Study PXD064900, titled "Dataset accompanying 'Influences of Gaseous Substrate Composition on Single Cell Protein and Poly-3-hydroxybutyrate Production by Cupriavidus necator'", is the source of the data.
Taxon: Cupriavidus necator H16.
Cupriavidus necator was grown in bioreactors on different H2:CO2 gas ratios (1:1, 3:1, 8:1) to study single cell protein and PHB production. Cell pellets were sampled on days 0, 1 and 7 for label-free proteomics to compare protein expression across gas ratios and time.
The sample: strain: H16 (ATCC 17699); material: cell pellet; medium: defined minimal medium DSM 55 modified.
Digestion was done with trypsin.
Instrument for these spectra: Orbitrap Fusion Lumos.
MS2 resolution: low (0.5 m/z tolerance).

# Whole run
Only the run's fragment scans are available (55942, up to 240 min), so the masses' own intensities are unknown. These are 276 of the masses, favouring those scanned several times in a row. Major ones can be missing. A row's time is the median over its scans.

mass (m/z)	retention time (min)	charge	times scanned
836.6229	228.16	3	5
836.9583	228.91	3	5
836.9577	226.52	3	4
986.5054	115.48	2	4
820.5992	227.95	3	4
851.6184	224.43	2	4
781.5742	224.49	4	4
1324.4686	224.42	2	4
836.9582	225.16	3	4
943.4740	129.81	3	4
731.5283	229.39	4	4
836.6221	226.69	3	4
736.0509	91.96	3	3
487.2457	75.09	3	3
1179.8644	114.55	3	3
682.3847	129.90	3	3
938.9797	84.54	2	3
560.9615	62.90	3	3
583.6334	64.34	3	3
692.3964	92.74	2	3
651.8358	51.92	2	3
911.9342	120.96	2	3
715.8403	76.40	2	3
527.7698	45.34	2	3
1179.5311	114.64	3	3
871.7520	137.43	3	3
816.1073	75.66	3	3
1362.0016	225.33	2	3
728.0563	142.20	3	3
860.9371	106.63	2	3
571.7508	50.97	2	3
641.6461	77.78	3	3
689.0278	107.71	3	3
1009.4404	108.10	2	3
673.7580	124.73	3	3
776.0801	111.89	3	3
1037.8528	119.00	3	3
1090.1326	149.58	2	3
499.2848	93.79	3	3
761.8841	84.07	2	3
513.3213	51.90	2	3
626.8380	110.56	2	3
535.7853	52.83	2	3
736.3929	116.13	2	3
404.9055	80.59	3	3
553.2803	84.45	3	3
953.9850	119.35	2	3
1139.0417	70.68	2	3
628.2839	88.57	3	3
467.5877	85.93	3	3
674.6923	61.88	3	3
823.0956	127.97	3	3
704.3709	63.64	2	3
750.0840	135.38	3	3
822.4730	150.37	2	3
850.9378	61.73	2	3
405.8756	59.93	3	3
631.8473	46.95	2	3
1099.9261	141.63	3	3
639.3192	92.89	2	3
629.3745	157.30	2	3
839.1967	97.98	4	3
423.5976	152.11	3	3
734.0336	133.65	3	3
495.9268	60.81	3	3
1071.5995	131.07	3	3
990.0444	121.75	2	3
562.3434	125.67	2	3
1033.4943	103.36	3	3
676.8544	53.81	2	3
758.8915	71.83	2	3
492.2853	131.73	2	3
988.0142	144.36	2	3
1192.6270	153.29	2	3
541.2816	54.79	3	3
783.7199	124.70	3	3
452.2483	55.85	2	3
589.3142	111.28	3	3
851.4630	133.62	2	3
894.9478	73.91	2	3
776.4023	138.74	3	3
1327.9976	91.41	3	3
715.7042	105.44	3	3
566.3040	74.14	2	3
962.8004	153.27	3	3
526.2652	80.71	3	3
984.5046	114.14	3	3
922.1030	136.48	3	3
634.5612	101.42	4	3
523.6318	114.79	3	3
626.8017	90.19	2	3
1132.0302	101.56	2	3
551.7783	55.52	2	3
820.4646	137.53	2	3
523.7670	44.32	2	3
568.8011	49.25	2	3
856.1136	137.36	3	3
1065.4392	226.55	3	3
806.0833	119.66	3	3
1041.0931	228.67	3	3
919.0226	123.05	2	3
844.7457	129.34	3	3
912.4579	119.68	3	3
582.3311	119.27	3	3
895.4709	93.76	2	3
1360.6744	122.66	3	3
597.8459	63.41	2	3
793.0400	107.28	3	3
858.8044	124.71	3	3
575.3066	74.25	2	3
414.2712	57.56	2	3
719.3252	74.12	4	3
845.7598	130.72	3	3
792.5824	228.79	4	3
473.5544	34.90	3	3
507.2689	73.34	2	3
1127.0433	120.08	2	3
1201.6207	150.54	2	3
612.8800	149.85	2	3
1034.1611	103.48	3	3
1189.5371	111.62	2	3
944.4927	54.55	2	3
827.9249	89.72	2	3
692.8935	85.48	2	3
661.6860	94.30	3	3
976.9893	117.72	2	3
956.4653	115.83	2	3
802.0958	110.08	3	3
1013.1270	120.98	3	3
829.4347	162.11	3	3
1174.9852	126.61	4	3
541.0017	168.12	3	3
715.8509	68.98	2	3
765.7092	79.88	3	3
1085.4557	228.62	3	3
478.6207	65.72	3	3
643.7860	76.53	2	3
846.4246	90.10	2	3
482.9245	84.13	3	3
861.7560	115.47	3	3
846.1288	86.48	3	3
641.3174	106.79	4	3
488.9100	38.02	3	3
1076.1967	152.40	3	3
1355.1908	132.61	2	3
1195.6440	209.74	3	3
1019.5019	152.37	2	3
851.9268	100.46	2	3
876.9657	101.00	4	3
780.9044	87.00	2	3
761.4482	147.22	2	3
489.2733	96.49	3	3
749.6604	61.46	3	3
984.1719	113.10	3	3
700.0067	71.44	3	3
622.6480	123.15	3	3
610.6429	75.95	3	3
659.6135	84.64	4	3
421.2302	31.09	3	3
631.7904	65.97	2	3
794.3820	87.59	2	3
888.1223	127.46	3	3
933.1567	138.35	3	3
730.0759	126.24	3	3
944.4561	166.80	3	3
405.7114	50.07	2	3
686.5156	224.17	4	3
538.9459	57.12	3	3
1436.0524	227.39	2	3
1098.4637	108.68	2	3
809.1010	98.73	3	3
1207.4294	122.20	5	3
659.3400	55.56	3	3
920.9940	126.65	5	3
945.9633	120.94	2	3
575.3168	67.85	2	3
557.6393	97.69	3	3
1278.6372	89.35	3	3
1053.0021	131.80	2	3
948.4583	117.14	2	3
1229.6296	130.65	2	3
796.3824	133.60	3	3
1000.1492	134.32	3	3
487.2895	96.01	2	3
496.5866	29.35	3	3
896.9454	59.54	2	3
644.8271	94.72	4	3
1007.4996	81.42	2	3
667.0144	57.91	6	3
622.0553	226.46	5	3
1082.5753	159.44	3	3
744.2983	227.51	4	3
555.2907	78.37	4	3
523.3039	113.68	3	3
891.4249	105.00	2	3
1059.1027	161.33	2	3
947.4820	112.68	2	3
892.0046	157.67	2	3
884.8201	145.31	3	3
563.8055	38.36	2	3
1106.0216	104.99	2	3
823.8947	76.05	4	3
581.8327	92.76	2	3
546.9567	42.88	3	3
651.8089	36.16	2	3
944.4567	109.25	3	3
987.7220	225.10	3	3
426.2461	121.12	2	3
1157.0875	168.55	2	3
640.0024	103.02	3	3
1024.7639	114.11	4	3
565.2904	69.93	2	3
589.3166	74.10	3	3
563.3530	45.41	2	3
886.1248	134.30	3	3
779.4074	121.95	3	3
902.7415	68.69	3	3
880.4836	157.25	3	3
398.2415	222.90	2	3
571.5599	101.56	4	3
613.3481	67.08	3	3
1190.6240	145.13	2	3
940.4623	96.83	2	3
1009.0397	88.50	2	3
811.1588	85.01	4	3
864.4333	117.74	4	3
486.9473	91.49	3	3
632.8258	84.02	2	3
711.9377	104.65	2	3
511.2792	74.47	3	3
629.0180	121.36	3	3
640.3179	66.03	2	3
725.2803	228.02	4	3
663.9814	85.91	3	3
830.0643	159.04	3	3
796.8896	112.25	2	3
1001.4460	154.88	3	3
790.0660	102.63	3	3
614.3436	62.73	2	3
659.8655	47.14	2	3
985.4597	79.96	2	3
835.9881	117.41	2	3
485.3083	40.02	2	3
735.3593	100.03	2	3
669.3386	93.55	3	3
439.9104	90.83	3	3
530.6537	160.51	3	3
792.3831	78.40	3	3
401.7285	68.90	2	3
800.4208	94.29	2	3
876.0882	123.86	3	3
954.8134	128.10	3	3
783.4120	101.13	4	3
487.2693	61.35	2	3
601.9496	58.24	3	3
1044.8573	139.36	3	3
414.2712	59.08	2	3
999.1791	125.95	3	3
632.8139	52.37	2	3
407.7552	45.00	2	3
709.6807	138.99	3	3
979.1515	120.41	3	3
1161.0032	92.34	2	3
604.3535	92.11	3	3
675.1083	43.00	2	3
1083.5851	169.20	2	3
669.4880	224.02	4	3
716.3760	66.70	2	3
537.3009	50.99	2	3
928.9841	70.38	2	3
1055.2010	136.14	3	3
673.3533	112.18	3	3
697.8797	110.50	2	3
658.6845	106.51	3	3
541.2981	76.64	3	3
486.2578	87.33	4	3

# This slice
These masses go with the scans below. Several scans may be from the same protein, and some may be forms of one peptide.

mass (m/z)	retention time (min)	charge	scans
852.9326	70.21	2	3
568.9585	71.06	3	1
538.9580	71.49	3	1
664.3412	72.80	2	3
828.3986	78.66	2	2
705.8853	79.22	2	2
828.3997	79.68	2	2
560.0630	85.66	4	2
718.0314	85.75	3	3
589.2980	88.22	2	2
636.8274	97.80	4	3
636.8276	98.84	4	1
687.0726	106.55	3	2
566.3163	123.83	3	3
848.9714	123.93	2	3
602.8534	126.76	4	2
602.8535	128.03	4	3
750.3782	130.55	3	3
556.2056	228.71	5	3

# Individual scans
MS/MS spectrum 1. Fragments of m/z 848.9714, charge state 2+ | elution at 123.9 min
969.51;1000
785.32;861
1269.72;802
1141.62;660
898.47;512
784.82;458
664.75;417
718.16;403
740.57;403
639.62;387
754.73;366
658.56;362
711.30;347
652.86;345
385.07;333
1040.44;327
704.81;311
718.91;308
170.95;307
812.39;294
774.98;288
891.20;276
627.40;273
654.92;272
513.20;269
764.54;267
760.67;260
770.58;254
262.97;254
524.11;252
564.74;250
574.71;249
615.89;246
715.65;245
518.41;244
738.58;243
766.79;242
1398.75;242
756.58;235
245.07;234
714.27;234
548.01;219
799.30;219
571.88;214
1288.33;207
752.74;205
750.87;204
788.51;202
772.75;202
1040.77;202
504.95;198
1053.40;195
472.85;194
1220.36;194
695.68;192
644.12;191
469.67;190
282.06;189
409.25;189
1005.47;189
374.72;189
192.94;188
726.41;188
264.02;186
Peaks accounted for:
y10: 969.51
y8: 785.32
y14: 1269.72
y12: 1141.62
y9: 898.47
b8-NH3: 711.30
y11: 1040.44
b2: 170.95
y5-NH3: 513.20
y15: 1398.75
y7: 714.27
b9: 799.30
b3-NH3: 282.06
Top hit: AVQEGATAALAAIVQGAR
Reliability: very strong, 99%
Other possibilities: -

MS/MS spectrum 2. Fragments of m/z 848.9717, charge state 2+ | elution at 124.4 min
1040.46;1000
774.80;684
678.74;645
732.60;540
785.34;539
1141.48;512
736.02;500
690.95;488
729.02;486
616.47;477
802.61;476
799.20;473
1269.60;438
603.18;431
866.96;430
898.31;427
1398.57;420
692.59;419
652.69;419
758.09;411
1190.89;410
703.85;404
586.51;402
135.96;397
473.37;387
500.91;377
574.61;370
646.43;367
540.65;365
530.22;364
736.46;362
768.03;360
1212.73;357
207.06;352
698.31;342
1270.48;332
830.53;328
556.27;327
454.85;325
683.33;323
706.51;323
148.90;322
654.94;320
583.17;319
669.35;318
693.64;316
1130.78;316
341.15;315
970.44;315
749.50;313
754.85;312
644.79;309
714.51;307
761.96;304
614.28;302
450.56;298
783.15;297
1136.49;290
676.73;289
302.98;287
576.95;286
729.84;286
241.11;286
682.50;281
The same precursor as scan 1. Recurring here: scan 1's b9, y8, y9, y11, y12, y14 and y15.
Peaks accounted for:
y11: 1040.46
y8: 785.34
y12: 1141.48
b9: 799.20
y14: 1269.60
y9: 898.31
y15: 1398.57
y5: 530.22
y13: 1212.73
y14 13C: 1270.48
y3: 302.98
Top hit: AVQEGATAALAAIVQGAR
Reliability: very strong, 99%
Other possibilities: -

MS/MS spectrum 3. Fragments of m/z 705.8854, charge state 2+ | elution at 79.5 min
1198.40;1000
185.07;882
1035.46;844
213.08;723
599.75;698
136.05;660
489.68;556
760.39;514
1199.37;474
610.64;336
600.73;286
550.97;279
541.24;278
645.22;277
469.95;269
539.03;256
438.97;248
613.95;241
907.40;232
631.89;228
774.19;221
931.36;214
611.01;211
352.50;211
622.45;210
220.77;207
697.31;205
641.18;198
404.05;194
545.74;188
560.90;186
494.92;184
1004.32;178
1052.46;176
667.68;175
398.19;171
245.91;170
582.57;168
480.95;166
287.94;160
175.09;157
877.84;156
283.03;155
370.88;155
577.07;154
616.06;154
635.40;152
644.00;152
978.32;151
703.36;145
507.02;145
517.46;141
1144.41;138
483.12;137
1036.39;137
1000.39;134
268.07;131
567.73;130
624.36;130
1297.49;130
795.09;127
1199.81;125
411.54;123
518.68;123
Peaks accounted for:
y10: 1198.40
a2: 185.07
y9: 1035.46
b2: 213.08
y10++: 599.75
imm Y: 136.05
y8++: 489.68
y6: 760.39
y10 13C: 1199.37
y5: 645.22
y7: 907.40
y3: 404.05
y8: 978.32
y9 13C: 1036.39
y11: 1297.49
Top hit: IVYGAFDQIEKK
Reliability: very strong, 99%
Other possibilities: -

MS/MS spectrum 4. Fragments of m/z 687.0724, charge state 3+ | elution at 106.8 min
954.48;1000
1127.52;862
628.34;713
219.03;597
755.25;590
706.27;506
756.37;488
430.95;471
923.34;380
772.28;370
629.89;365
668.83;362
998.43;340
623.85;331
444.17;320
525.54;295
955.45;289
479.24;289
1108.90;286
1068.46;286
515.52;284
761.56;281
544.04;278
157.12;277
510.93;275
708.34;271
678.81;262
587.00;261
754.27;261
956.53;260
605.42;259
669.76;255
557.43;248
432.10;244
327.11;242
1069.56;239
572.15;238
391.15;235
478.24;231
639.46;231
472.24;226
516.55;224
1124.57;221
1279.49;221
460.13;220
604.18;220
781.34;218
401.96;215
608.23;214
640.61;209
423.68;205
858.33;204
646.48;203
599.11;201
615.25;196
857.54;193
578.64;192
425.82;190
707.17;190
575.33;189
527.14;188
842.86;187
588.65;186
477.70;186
Peaks accounted for:
y9: 954.48
y6: 628.34
y7: 756.37
y4: 444.17
y9 13C: 955.45
y10: 1068.46
y5: 557.43
b6++: 327.11
y10 13C: 1069.56
b7++: 391.15
y9++: 478.24
b7: 781.34
y8: 857.54
Top hit: IKPVSQQPLNPTQALGLVR
Reliability: very strong, 99%
Other possibilities: -

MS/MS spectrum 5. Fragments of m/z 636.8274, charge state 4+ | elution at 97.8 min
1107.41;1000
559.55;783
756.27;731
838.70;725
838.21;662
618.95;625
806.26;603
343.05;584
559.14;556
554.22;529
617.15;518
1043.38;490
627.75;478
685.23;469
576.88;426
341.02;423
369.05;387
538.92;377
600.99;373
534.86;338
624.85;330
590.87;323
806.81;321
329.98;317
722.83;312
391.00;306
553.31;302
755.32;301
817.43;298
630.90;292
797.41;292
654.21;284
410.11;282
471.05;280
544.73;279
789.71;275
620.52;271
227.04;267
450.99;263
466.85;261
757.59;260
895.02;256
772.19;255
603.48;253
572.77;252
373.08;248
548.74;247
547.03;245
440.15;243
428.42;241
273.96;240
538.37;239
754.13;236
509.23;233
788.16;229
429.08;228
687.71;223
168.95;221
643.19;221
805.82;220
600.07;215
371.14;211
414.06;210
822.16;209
Peaks accounted for:
y9: 1107.41
y15+++: 559.55
b8: 756.27
y15++: 838.70
b7: 685.23
y11++: 654.21
y14++: 789.71
y16++: 895.02
y6: 772.19
b4: 373.08
a3: 273.96
y13++ or y6-H2O: 754.13
Top hit: TEAALQAALPAAETVPHTLHEAM[Oxidation]R
Reliability: strong, 90%
Other possibilities: -

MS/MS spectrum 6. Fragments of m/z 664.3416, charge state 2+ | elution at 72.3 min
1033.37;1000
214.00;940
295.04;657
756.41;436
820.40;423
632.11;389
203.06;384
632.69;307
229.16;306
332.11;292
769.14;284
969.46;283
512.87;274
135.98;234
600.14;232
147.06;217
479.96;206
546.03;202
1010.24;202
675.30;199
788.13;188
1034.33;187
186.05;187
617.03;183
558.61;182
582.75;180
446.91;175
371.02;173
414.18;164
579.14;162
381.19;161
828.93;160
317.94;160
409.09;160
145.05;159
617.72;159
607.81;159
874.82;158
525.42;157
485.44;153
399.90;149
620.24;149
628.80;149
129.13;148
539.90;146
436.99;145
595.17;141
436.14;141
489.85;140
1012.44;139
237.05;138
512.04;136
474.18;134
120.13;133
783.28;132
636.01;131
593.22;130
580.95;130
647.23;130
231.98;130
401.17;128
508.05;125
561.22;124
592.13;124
Peaks accounted for:
y9: 1033.37
b2: 295.04
y7: 820.40
y3: 332.11
y1: 147.06
y9 13C: 1034.33
a3: 381.19
b3: 409.09
b4: 508.05
Top hit: FM[Oxidation]NVLM[Oxidation]LDGKK
Reliability: very strong, 98%
Other possibilities: -

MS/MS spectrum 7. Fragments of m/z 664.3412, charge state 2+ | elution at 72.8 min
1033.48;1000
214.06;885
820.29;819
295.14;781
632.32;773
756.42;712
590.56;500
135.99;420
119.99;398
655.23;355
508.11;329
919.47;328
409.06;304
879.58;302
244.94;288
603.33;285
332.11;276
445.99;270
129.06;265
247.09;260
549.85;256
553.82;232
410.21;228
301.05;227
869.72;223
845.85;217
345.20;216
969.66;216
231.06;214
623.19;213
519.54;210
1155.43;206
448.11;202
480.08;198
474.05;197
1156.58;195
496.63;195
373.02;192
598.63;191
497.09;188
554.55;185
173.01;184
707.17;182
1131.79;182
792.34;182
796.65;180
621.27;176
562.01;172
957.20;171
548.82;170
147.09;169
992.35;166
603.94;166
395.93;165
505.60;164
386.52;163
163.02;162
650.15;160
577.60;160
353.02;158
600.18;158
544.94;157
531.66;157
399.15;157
Same precursor as scan 6. The peaks in common include that scan's b2, b3, b4, y1, y3, y7 and y9.
Peaks accounted for:
y9: 1033.48
y7: 820.29
b2: 295.14
parent-H2O++: 655.23
b4: 508.11
y8: 919.47
b3: 409.06
y3: 332.11
y1-H2O: 129.06
a4: 480.08
y6: 707.17
b5: 621.27
y1: 147.09
Top hit: FM[Oxidation]NVLM[Oxidation]LDGKK
Reliability: very strong, 99%
Other possibilities: -

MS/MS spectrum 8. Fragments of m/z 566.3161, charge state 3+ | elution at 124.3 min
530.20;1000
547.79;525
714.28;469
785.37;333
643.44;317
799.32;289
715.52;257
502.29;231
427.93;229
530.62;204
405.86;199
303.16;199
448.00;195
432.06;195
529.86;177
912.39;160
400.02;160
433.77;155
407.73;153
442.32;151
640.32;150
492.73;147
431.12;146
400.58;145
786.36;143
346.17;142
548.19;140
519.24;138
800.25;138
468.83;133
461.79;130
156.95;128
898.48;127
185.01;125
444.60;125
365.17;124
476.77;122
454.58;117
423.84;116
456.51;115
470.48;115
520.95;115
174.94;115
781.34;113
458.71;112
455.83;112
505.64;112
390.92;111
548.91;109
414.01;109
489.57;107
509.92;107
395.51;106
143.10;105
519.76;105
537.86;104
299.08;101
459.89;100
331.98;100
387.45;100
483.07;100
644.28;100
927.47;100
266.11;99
Same neutral mass as scan 1, at another charge and at about the same time. Recurring here: scan 1's b9, y7, y8 and y9.
Peaks accounted for:
y5: 530.20
y7: 714.28
y8: 785.37
y6: 643.44
b9: 799.32
y3: 303.16
b10: 912.39
y4: 431.12
y8 13C: 786.36
b9 13C: 800.25
y9: 898.48
y11++: 520.95
y1: 174.94
b3: 299.08
y6 13C: 644.28
Top hit: AVQEGATAALAAIVQGAR
Reliability: very strong, 99%
Other possibilities: -

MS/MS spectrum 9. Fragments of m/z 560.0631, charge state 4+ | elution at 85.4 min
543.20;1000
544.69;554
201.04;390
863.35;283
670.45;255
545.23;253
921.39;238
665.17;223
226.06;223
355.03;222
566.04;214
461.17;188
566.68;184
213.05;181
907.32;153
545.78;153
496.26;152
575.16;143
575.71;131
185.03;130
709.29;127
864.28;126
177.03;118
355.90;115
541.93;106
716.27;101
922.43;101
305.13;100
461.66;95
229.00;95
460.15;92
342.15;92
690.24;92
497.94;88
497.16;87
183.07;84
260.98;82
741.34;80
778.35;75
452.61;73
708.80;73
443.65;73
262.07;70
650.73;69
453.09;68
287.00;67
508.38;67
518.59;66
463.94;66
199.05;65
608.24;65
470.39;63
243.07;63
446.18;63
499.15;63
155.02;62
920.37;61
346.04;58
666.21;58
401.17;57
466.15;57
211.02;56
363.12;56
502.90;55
Peaks accounted for:
y15+++: 543.20
y10++: 544.69
a2: 201.04
y8: 863.35
y18+++: 670.45
y5: 545.23
y9++: 496.26
b10++: 575.16
y8 13C: 864.28
y7: 716.27
b2: 229.00
y12++: 650.73
y4: 446.18
b8-NH3: 920.37
b2-H2O: 211.02
b6++: 363.12
Top hit: EVPKRDVLPDPKFGNVEVAK
Reliability: very strong, 99%
Other possibilities: -

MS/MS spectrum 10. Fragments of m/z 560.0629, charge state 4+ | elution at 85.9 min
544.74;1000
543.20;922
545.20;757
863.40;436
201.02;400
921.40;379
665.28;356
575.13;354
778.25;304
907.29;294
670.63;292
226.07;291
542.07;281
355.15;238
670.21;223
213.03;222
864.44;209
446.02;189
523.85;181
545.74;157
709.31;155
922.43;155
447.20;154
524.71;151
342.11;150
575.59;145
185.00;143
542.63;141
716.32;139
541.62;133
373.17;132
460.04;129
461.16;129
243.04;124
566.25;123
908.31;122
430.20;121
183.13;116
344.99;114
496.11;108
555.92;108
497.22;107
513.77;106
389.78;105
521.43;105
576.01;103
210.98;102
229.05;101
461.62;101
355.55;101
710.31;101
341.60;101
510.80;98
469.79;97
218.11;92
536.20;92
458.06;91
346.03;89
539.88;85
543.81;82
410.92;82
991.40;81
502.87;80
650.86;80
Same precursor as scan 9. The peaks in common include scan 9's b10++, y4, y5, y7, y8, y10++, y12++ and y15+++.
Peaks accounted for:
y10++: 544.74
y15+++: 543.20
y5: 545.20
y8: 863.40
a2: 201.02
b10++: 575.13
y8 13C: 864.44
y4: 446.02
y7: 716.32
b2-H2O: 210.98
b2: 229.05
y2: 218.11
y9: 991.40
y12++: 650.86
Top hit: EVPKRDVLPDPKFGNVEVAK
Reliability: very strong, 99%
Other possibilities: -

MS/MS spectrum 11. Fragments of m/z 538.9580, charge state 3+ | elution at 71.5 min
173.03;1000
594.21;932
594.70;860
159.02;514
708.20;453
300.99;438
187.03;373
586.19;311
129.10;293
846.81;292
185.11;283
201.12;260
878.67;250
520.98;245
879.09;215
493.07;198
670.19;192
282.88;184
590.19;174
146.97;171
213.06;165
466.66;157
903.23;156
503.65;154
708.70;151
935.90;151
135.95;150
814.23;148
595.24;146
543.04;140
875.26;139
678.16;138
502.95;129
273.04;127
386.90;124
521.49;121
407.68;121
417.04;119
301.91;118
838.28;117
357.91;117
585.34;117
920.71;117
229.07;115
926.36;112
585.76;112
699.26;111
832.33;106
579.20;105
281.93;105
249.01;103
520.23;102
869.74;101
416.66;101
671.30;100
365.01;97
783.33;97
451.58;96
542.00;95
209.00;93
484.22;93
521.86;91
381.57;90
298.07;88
Peaks accounted for:
y12++: 594.21
b2: 300.99
b7: 670.19
y6: 590.19
y1: 146.97
imm Y: 135.95
a2: 273.04
b3: 357.91
b14++: 699.26
y8: 832.33
y8++: 416.66
b7 13C: 671.30
b8: 783.33
Top hit: HYGALAGLNKAETAAK
Reliability: very strong, 99%
Other possibilities: -

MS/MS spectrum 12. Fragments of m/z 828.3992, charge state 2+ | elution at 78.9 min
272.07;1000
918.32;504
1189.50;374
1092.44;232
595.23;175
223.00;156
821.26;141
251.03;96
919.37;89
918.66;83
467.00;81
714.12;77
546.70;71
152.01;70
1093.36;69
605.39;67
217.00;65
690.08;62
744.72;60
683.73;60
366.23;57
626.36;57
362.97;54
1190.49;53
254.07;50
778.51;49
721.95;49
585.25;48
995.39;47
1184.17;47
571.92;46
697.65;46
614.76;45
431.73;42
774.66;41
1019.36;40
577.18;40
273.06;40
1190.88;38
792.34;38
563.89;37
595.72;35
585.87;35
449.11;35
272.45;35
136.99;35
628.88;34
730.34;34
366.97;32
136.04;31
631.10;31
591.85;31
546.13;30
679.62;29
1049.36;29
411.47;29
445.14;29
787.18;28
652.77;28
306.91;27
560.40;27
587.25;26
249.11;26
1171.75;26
Peaks accounted for:
y2: 272.07
y11: 1189.50
y10: 1092.44
y11++: 595.23
a2: 223.00
b2: 251.03
b4: 467.00
y6: 714.12
y10++: 546.70
y10 13C: 1093.36
y11 13C: 1190.49
y2-H2O: 254.07
y5: 585.25
y9: 995.39
b4-H2O: 449.11
imm Y: 136.04
b5-H2O: 546.13
Top hit: SYDTPPPALEPTDPR
Reliability: very strong, 99%
Other possibilities: -

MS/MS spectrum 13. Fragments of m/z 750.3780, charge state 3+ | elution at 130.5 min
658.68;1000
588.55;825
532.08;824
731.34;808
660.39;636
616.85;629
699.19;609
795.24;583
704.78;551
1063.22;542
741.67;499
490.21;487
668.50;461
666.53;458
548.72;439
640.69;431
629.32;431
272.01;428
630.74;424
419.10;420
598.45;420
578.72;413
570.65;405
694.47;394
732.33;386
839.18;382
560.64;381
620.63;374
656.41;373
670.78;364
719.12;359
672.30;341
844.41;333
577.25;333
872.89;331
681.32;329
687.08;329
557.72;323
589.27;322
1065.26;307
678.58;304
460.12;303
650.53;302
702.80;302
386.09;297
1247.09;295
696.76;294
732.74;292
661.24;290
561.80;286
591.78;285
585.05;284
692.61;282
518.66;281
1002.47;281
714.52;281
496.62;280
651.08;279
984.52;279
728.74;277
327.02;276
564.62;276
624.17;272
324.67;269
Peaks accounted for:
y8: 731.34
y7: 660.39
b15++: 795.24
b9: 1063.22
y5: 490.21
y14++: 629.32
y4: 419.10
y8 13C: 732.33
y9: 844.41
b4: 577.25
y15++: 687.08
y6: 589.27
y7 13C: 661.24
y13-H2O++: 585.05
y11: 1002.47
b8++: 496.62
y11-H2O: 984.52
b11++: 624.17
Top hit: HYYLGDQDAIAASLAAVASQGK
Reliability: very strong, 99%
Other possibilities: -

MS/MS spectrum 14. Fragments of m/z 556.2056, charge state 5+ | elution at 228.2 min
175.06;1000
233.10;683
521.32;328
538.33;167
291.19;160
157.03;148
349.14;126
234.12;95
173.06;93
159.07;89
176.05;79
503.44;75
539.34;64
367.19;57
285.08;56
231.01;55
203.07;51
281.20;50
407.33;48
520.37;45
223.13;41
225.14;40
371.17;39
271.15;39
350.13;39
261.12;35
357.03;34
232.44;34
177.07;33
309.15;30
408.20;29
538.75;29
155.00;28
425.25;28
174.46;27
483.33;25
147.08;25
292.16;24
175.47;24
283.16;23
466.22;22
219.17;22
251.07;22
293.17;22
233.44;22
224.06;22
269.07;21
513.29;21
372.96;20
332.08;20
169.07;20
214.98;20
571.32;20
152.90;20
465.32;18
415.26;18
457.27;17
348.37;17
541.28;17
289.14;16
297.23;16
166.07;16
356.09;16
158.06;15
Peaks accounted for: none
Top hit: unassigned

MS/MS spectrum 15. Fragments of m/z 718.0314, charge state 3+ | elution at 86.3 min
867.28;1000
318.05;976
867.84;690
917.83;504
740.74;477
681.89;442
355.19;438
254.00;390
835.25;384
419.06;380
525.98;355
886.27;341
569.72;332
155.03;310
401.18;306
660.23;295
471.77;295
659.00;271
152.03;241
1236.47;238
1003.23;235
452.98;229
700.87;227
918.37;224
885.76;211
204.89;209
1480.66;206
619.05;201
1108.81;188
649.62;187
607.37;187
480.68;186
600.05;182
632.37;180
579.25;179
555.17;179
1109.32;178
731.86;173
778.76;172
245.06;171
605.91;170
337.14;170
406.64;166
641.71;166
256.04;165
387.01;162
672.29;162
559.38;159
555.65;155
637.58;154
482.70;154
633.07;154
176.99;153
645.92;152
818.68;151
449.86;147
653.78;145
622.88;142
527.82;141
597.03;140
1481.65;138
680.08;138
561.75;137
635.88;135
Peaks accounted for:
y16++: 867.28
b3: 318.05
y17++: 917.83
y13++: 740.74
b4: 419.06
b4-H2O: 401.18
y6: 660.23
y11: 1236.47
y19++: 1003.23
b2: 204.89
y13: 1480.66
y11++: 619.05
b6-H2O or y10++: 555.17
y13-H2O++: 731.86
b7: 672.29
a2: 176.99
y15++: 818.68
y13 13C: 1481.65
Top hit: M[Oxidation]GITPGVPFKTTVM[Oxidation]EPSTAR
Reliability: strong, 90%
Other possibilities: -

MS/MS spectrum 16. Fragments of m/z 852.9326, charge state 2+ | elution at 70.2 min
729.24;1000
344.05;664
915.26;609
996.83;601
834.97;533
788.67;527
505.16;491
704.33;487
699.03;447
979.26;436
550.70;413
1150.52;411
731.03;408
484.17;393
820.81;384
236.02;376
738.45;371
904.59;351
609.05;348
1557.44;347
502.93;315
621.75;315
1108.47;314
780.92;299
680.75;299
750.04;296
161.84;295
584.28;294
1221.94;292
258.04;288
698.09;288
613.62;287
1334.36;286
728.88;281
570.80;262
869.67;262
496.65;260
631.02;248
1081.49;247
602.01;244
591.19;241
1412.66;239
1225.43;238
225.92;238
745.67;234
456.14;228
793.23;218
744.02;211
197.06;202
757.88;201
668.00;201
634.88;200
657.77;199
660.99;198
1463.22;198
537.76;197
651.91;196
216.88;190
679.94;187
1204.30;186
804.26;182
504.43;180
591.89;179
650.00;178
Peaks accounted for:
y10: 979.26
b5: 484.17
y11: 1108.47
y13: 1334.36
a5: 456.14
y13++: 668.00
y8-NH3: 804.26
Top hit: LAGELLEASEGRGGAM[Oxidation]K
Reliability: strong, 90%
Other possibilities: -

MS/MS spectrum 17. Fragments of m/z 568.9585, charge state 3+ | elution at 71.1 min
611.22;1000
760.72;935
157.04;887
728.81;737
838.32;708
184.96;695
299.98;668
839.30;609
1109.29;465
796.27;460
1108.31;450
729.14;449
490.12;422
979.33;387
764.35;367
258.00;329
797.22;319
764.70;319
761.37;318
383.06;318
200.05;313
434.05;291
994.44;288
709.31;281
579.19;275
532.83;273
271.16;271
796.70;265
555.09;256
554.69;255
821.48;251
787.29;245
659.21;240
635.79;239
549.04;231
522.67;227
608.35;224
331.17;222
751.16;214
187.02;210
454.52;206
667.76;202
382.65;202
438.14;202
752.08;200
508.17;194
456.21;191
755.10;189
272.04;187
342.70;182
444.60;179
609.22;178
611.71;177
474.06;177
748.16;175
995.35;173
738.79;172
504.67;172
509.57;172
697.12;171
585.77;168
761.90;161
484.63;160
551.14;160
The same neutral mass as scan 16, in a different charge state. Recurring here: that scan's y10, y11 and y13++.
Peaks accounted for:
y12++: 611.22
y15++: 760.72
a2: 157.04
b2: 184.96
y16++: 796.27
y11: 1108.31
y10++: 490.12
y10: 979.33
b6-H2O: 579.19
y11++: 555.09
y9++: 454.52
y13++: 667.76
Top hit: LAGELLEASEGRGGAM[Oxidation]K
Reliability: very strong, 99%
Other possibilities: -

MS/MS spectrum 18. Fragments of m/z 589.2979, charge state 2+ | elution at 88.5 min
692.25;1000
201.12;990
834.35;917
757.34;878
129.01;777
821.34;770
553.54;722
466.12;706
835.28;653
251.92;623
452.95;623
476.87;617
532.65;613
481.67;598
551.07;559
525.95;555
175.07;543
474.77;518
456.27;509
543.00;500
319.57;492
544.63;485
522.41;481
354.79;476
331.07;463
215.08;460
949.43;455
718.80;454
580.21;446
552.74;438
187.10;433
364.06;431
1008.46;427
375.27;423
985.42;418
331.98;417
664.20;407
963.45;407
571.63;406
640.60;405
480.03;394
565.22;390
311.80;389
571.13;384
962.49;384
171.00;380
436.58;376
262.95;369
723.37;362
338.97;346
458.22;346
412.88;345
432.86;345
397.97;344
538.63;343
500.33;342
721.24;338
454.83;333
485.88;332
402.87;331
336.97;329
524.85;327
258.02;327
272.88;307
Peaks accounted for:
y6: 692.25
a2: 201.12
y7: 821.34
y1: 175.07
y4: 522.41
y8: 949.43
parent-H2O++: 580.21
y3: 375.27
Top hit: DLQEAVM[Oxidation]SIR
Reliability: very strong, 99%
Other possibilities: -

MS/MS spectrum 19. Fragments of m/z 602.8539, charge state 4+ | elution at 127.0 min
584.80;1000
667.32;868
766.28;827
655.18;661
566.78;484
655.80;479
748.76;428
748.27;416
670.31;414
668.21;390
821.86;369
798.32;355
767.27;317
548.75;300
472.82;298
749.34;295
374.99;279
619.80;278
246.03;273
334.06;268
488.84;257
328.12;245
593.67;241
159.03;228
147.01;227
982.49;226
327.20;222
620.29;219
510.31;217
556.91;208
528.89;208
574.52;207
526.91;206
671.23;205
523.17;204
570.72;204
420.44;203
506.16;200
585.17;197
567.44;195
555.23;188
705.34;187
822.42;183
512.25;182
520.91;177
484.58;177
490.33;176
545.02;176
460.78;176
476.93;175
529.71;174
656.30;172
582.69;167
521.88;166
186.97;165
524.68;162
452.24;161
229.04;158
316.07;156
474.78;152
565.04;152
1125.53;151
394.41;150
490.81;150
Peaks accounted for:
b7: 667.32
b8: 766.28
y12++: 655.18
y14++: 748.76
y6: 670.31
b7 13C: 668.21
y15++: 821.86
y7: 798.32
b8 13C: 767.27
y3: 374.99
y11++: 619.80
y2: 246.03
b7++: 334.06
b4: 328.12
y1: 147.01
b10-H2O: 982.49
y6 13C: 671.23
y9++: 506.16
y5-H2O: 555.23
y13++: 705.34
a3 or y2-NH3: 229.04
y10: 1125.53
Top hit: AGKAPIEVFSVAINNVKPVVEVK
Reliability: very strong, 99%
Other possibilities: -

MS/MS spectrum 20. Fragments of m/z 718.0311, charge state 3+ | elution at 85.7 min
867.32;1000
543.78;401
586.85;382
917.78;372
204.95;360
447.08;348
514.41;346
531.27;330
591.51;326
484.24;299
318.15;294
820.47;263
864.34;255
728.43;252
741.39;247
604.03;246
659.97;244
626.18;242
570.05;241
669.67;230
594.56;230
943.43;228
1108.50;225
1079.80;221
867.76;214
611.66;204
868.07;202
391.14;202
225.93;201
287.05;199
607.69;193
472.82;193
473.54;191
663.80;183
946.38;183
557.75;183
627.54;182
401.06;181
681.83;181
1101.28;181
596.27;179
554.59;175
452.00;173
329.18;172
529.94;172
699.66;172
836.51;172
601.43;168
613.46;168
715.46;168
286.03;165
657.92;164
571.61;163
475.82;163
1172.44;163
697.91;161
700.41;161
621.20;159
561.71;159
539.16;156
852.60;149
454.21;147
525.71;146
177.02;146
The same precursor as scan 15. Shared peaks include scan 15's b2, b3, y16++ and y17++.
Peaks accounted for:
y16++: 867.32
y17++: 917.78
b2: 204.95
y5: 531.27
b3: 318.15
y10: 1108.50
a4: 391.14
y3-H2O: 329.18
a2: 177.02
Top hit: M[Oxidation]GITPGVPFKTTVM[Oxidation]EPSTAR
Reliability: strong, 90%
Other possibilities: -

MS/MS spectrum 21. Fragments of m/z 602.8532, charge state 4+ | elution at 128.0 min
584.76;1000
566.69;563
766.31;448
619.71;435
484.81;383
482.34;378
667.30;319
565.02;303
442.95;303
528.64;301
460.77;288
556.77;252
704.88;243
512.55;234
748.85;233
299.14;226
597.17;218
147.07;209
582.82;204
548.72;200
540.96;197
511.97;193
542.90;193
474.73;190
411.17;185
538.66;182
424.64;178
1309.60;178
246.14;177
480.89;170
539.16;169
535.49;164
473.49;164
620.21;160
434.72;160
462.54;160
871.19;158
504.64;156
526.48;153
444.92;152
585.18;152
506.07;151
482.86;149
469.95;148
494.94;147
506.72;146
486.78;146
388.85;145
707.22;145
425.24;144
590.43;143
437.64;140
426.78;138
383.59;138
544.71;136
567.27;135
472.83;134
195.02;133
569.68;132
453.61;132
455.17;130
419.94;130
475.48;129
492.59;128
The same precursor as scan 19. Shared peaks include scan 19's b7, b8, y1, y2, y11++ and y13++.
Peaks accounted for:
b8: 766.31
y11++: 619.71
b7: 667.30
y13++: 704.88
y14++ or b22-H2O+++: 748.85
y1: 147.07
y12: 1309.60
y2: 246.14
b5: 425.24
b8++: 383.59
Top hit: AGKAPIEVFSVAINNVKPVVEVK
Reliability: very strong, 99%
Other possibilities: -

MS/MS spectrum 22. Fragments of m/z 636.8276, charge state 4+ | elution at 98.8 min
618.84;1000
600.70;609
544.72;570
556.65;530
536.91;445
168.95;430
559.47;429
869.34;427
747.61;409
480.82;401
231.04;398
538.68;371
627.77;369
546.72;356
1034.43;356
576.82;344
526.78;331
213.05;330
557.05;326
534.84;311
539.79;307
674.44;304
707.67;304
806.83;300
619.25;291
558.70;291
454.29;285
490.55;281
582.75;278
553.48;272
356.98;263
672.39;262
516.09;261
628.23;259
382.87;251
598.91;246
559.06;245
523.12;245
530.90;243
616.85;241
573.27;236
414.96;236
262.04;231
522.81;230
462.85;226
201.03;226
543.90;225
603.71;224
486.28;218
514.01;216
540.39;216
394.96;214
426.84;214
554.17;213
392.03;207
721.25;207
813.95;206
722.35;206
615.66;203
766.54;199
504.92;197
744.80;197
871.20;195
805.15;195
Peaks accounted for:
y15+++: 559.47
b9: 869.34
b2: 231.04
b2-H2O: 213.05
b13++: 619.25
b5: 486.28
Top hit: TEAALQAALPAAETVPHTLHEAM[Oxidation]R
Reliability: strong, 90%
Other possibilities: -

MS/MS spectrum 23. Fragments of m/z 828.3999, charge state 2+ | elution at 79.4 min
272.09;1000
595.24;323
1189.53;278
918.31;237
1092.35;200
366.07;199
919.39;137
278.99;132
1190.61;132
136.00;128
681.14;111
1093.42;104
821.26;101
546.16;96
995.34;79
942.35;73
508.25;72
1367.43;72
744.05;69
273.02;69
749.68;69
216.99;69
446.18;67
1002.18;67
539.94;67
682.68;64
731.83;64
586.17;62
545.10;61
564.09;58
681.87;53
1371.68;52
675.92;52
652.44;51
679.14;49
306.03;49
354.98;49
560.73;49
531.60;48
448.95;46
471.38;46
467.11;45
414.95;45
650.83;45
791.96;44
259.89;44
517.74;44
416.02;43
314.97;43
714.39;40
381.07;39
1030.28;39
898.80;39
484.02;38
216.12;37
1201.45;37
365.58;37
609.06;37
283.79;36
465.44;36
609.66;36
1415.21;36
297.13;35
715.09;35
The same precursor as scan 12. The peaks in common include that scan's b4, y2, y6, y9, y10, y11 and y11++.
Peaks accounted for:
y2: 272.09
y11++: 595.24
y11: 1189.53
y10: 1092.35
b3: 366.07
y11 13C: 1190.61
imm Y: 136.00
y10 13C: 1093.42
b5-H2O: 546.16
y9: 995.34
b9: 942.35
b5: 564.09
b4: 467.11
y6: 714.39
Top hit: SYDTPPPALEPTDPR
Reliability: very strong, 99%
Other possibilities: -

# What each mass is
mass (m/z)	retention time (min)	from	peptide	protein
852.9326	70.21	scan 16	LAGELLEASEGRGGAM[Oxidation]K	rpsG
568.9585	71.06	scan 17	LAGELLEASEGRGGAM[Oxidation]K	rpsG
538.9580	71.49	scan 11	HYGALAGLNKAETAAK	gpmA
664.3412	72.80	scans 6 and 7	FM[Oxidation]NVLM[Oxidation]LDGKK	rpsG
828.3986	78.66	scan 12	SYDTPPPALEPTDPR	gpmA
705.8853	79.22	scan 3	IVYGAFDQIEKK	rpsG
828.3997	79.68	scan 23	SYDTPPPALEPTDPR	gpmA
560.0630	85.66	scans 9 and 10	EVPKRDVLPDPKFGNVEVAK	rpsG
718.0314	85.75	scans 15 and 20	M[Oxidation]GITPGVPFKTTVM[Oxidation]EPSTAR	DUF1254 domain-containing protein (Q0K0V5)
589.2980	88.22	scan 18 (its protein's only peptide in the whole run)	DLQEAVM[Oxidation]SIR	cheA1 (rests on one peptide)
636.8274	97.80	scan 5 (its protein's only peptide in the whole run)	TEAALQAALPAAETVPHTLHEAM[Oxidation]R	ispA (rests on one peptide)
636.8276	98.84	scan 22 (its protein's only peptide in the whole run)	TEAALQAALPAAETVPHTLHEAM[Oxidation]R	ispA (rests on one peptide)
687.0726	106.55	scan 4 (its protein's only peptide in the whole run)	IKPVSQQPLNPTQALGLVR	pilU (rests on one peptide)
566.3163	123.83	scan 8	AVQEGATAALAAIVQGAR	DUF1254 domain-containing protein (Q0K0V5)
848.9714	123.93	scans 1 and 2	AVQEGATAALAAIVQGAR	DUF1254 domain-containing protein (Q0K0V5)
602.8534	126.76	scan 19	AGKAPIEVFSVAINNVKPVVEVK	rpsG
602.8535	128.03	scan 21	AGKAPIEVFSVAINNVKPVVEVK	rpsG
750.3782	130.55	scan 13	HYYLGDQDAIAASLAAVASQGK	gpmA
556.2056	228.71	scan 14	unassigned	-

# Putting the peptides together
- Scans 1, 2, 8, 15 and 20: 2 peptides of DUF1254 domain-containing protein (H16_B1582, Q0K0V5). These scans cover residues 269-306 of its 471 residues.
- Scans 3, 6, 7, 9, 10, 16, 17, 19 and 21: 5 peptides of Small ribosomal subunit protein uS7 (rpsG, Q0K610). These scans cover residues 6-36, 42-76 and 120-136 of its 156 residues.
- Scans 11, 12, 13 and 23: 3 peptides of 2,3-bisphosphoglycerate-dependent phosphoglycerate mutase (gpmA, Q0KET8). These scans cover residues 89-104, 116-130 and 225-246 of its 248 residues.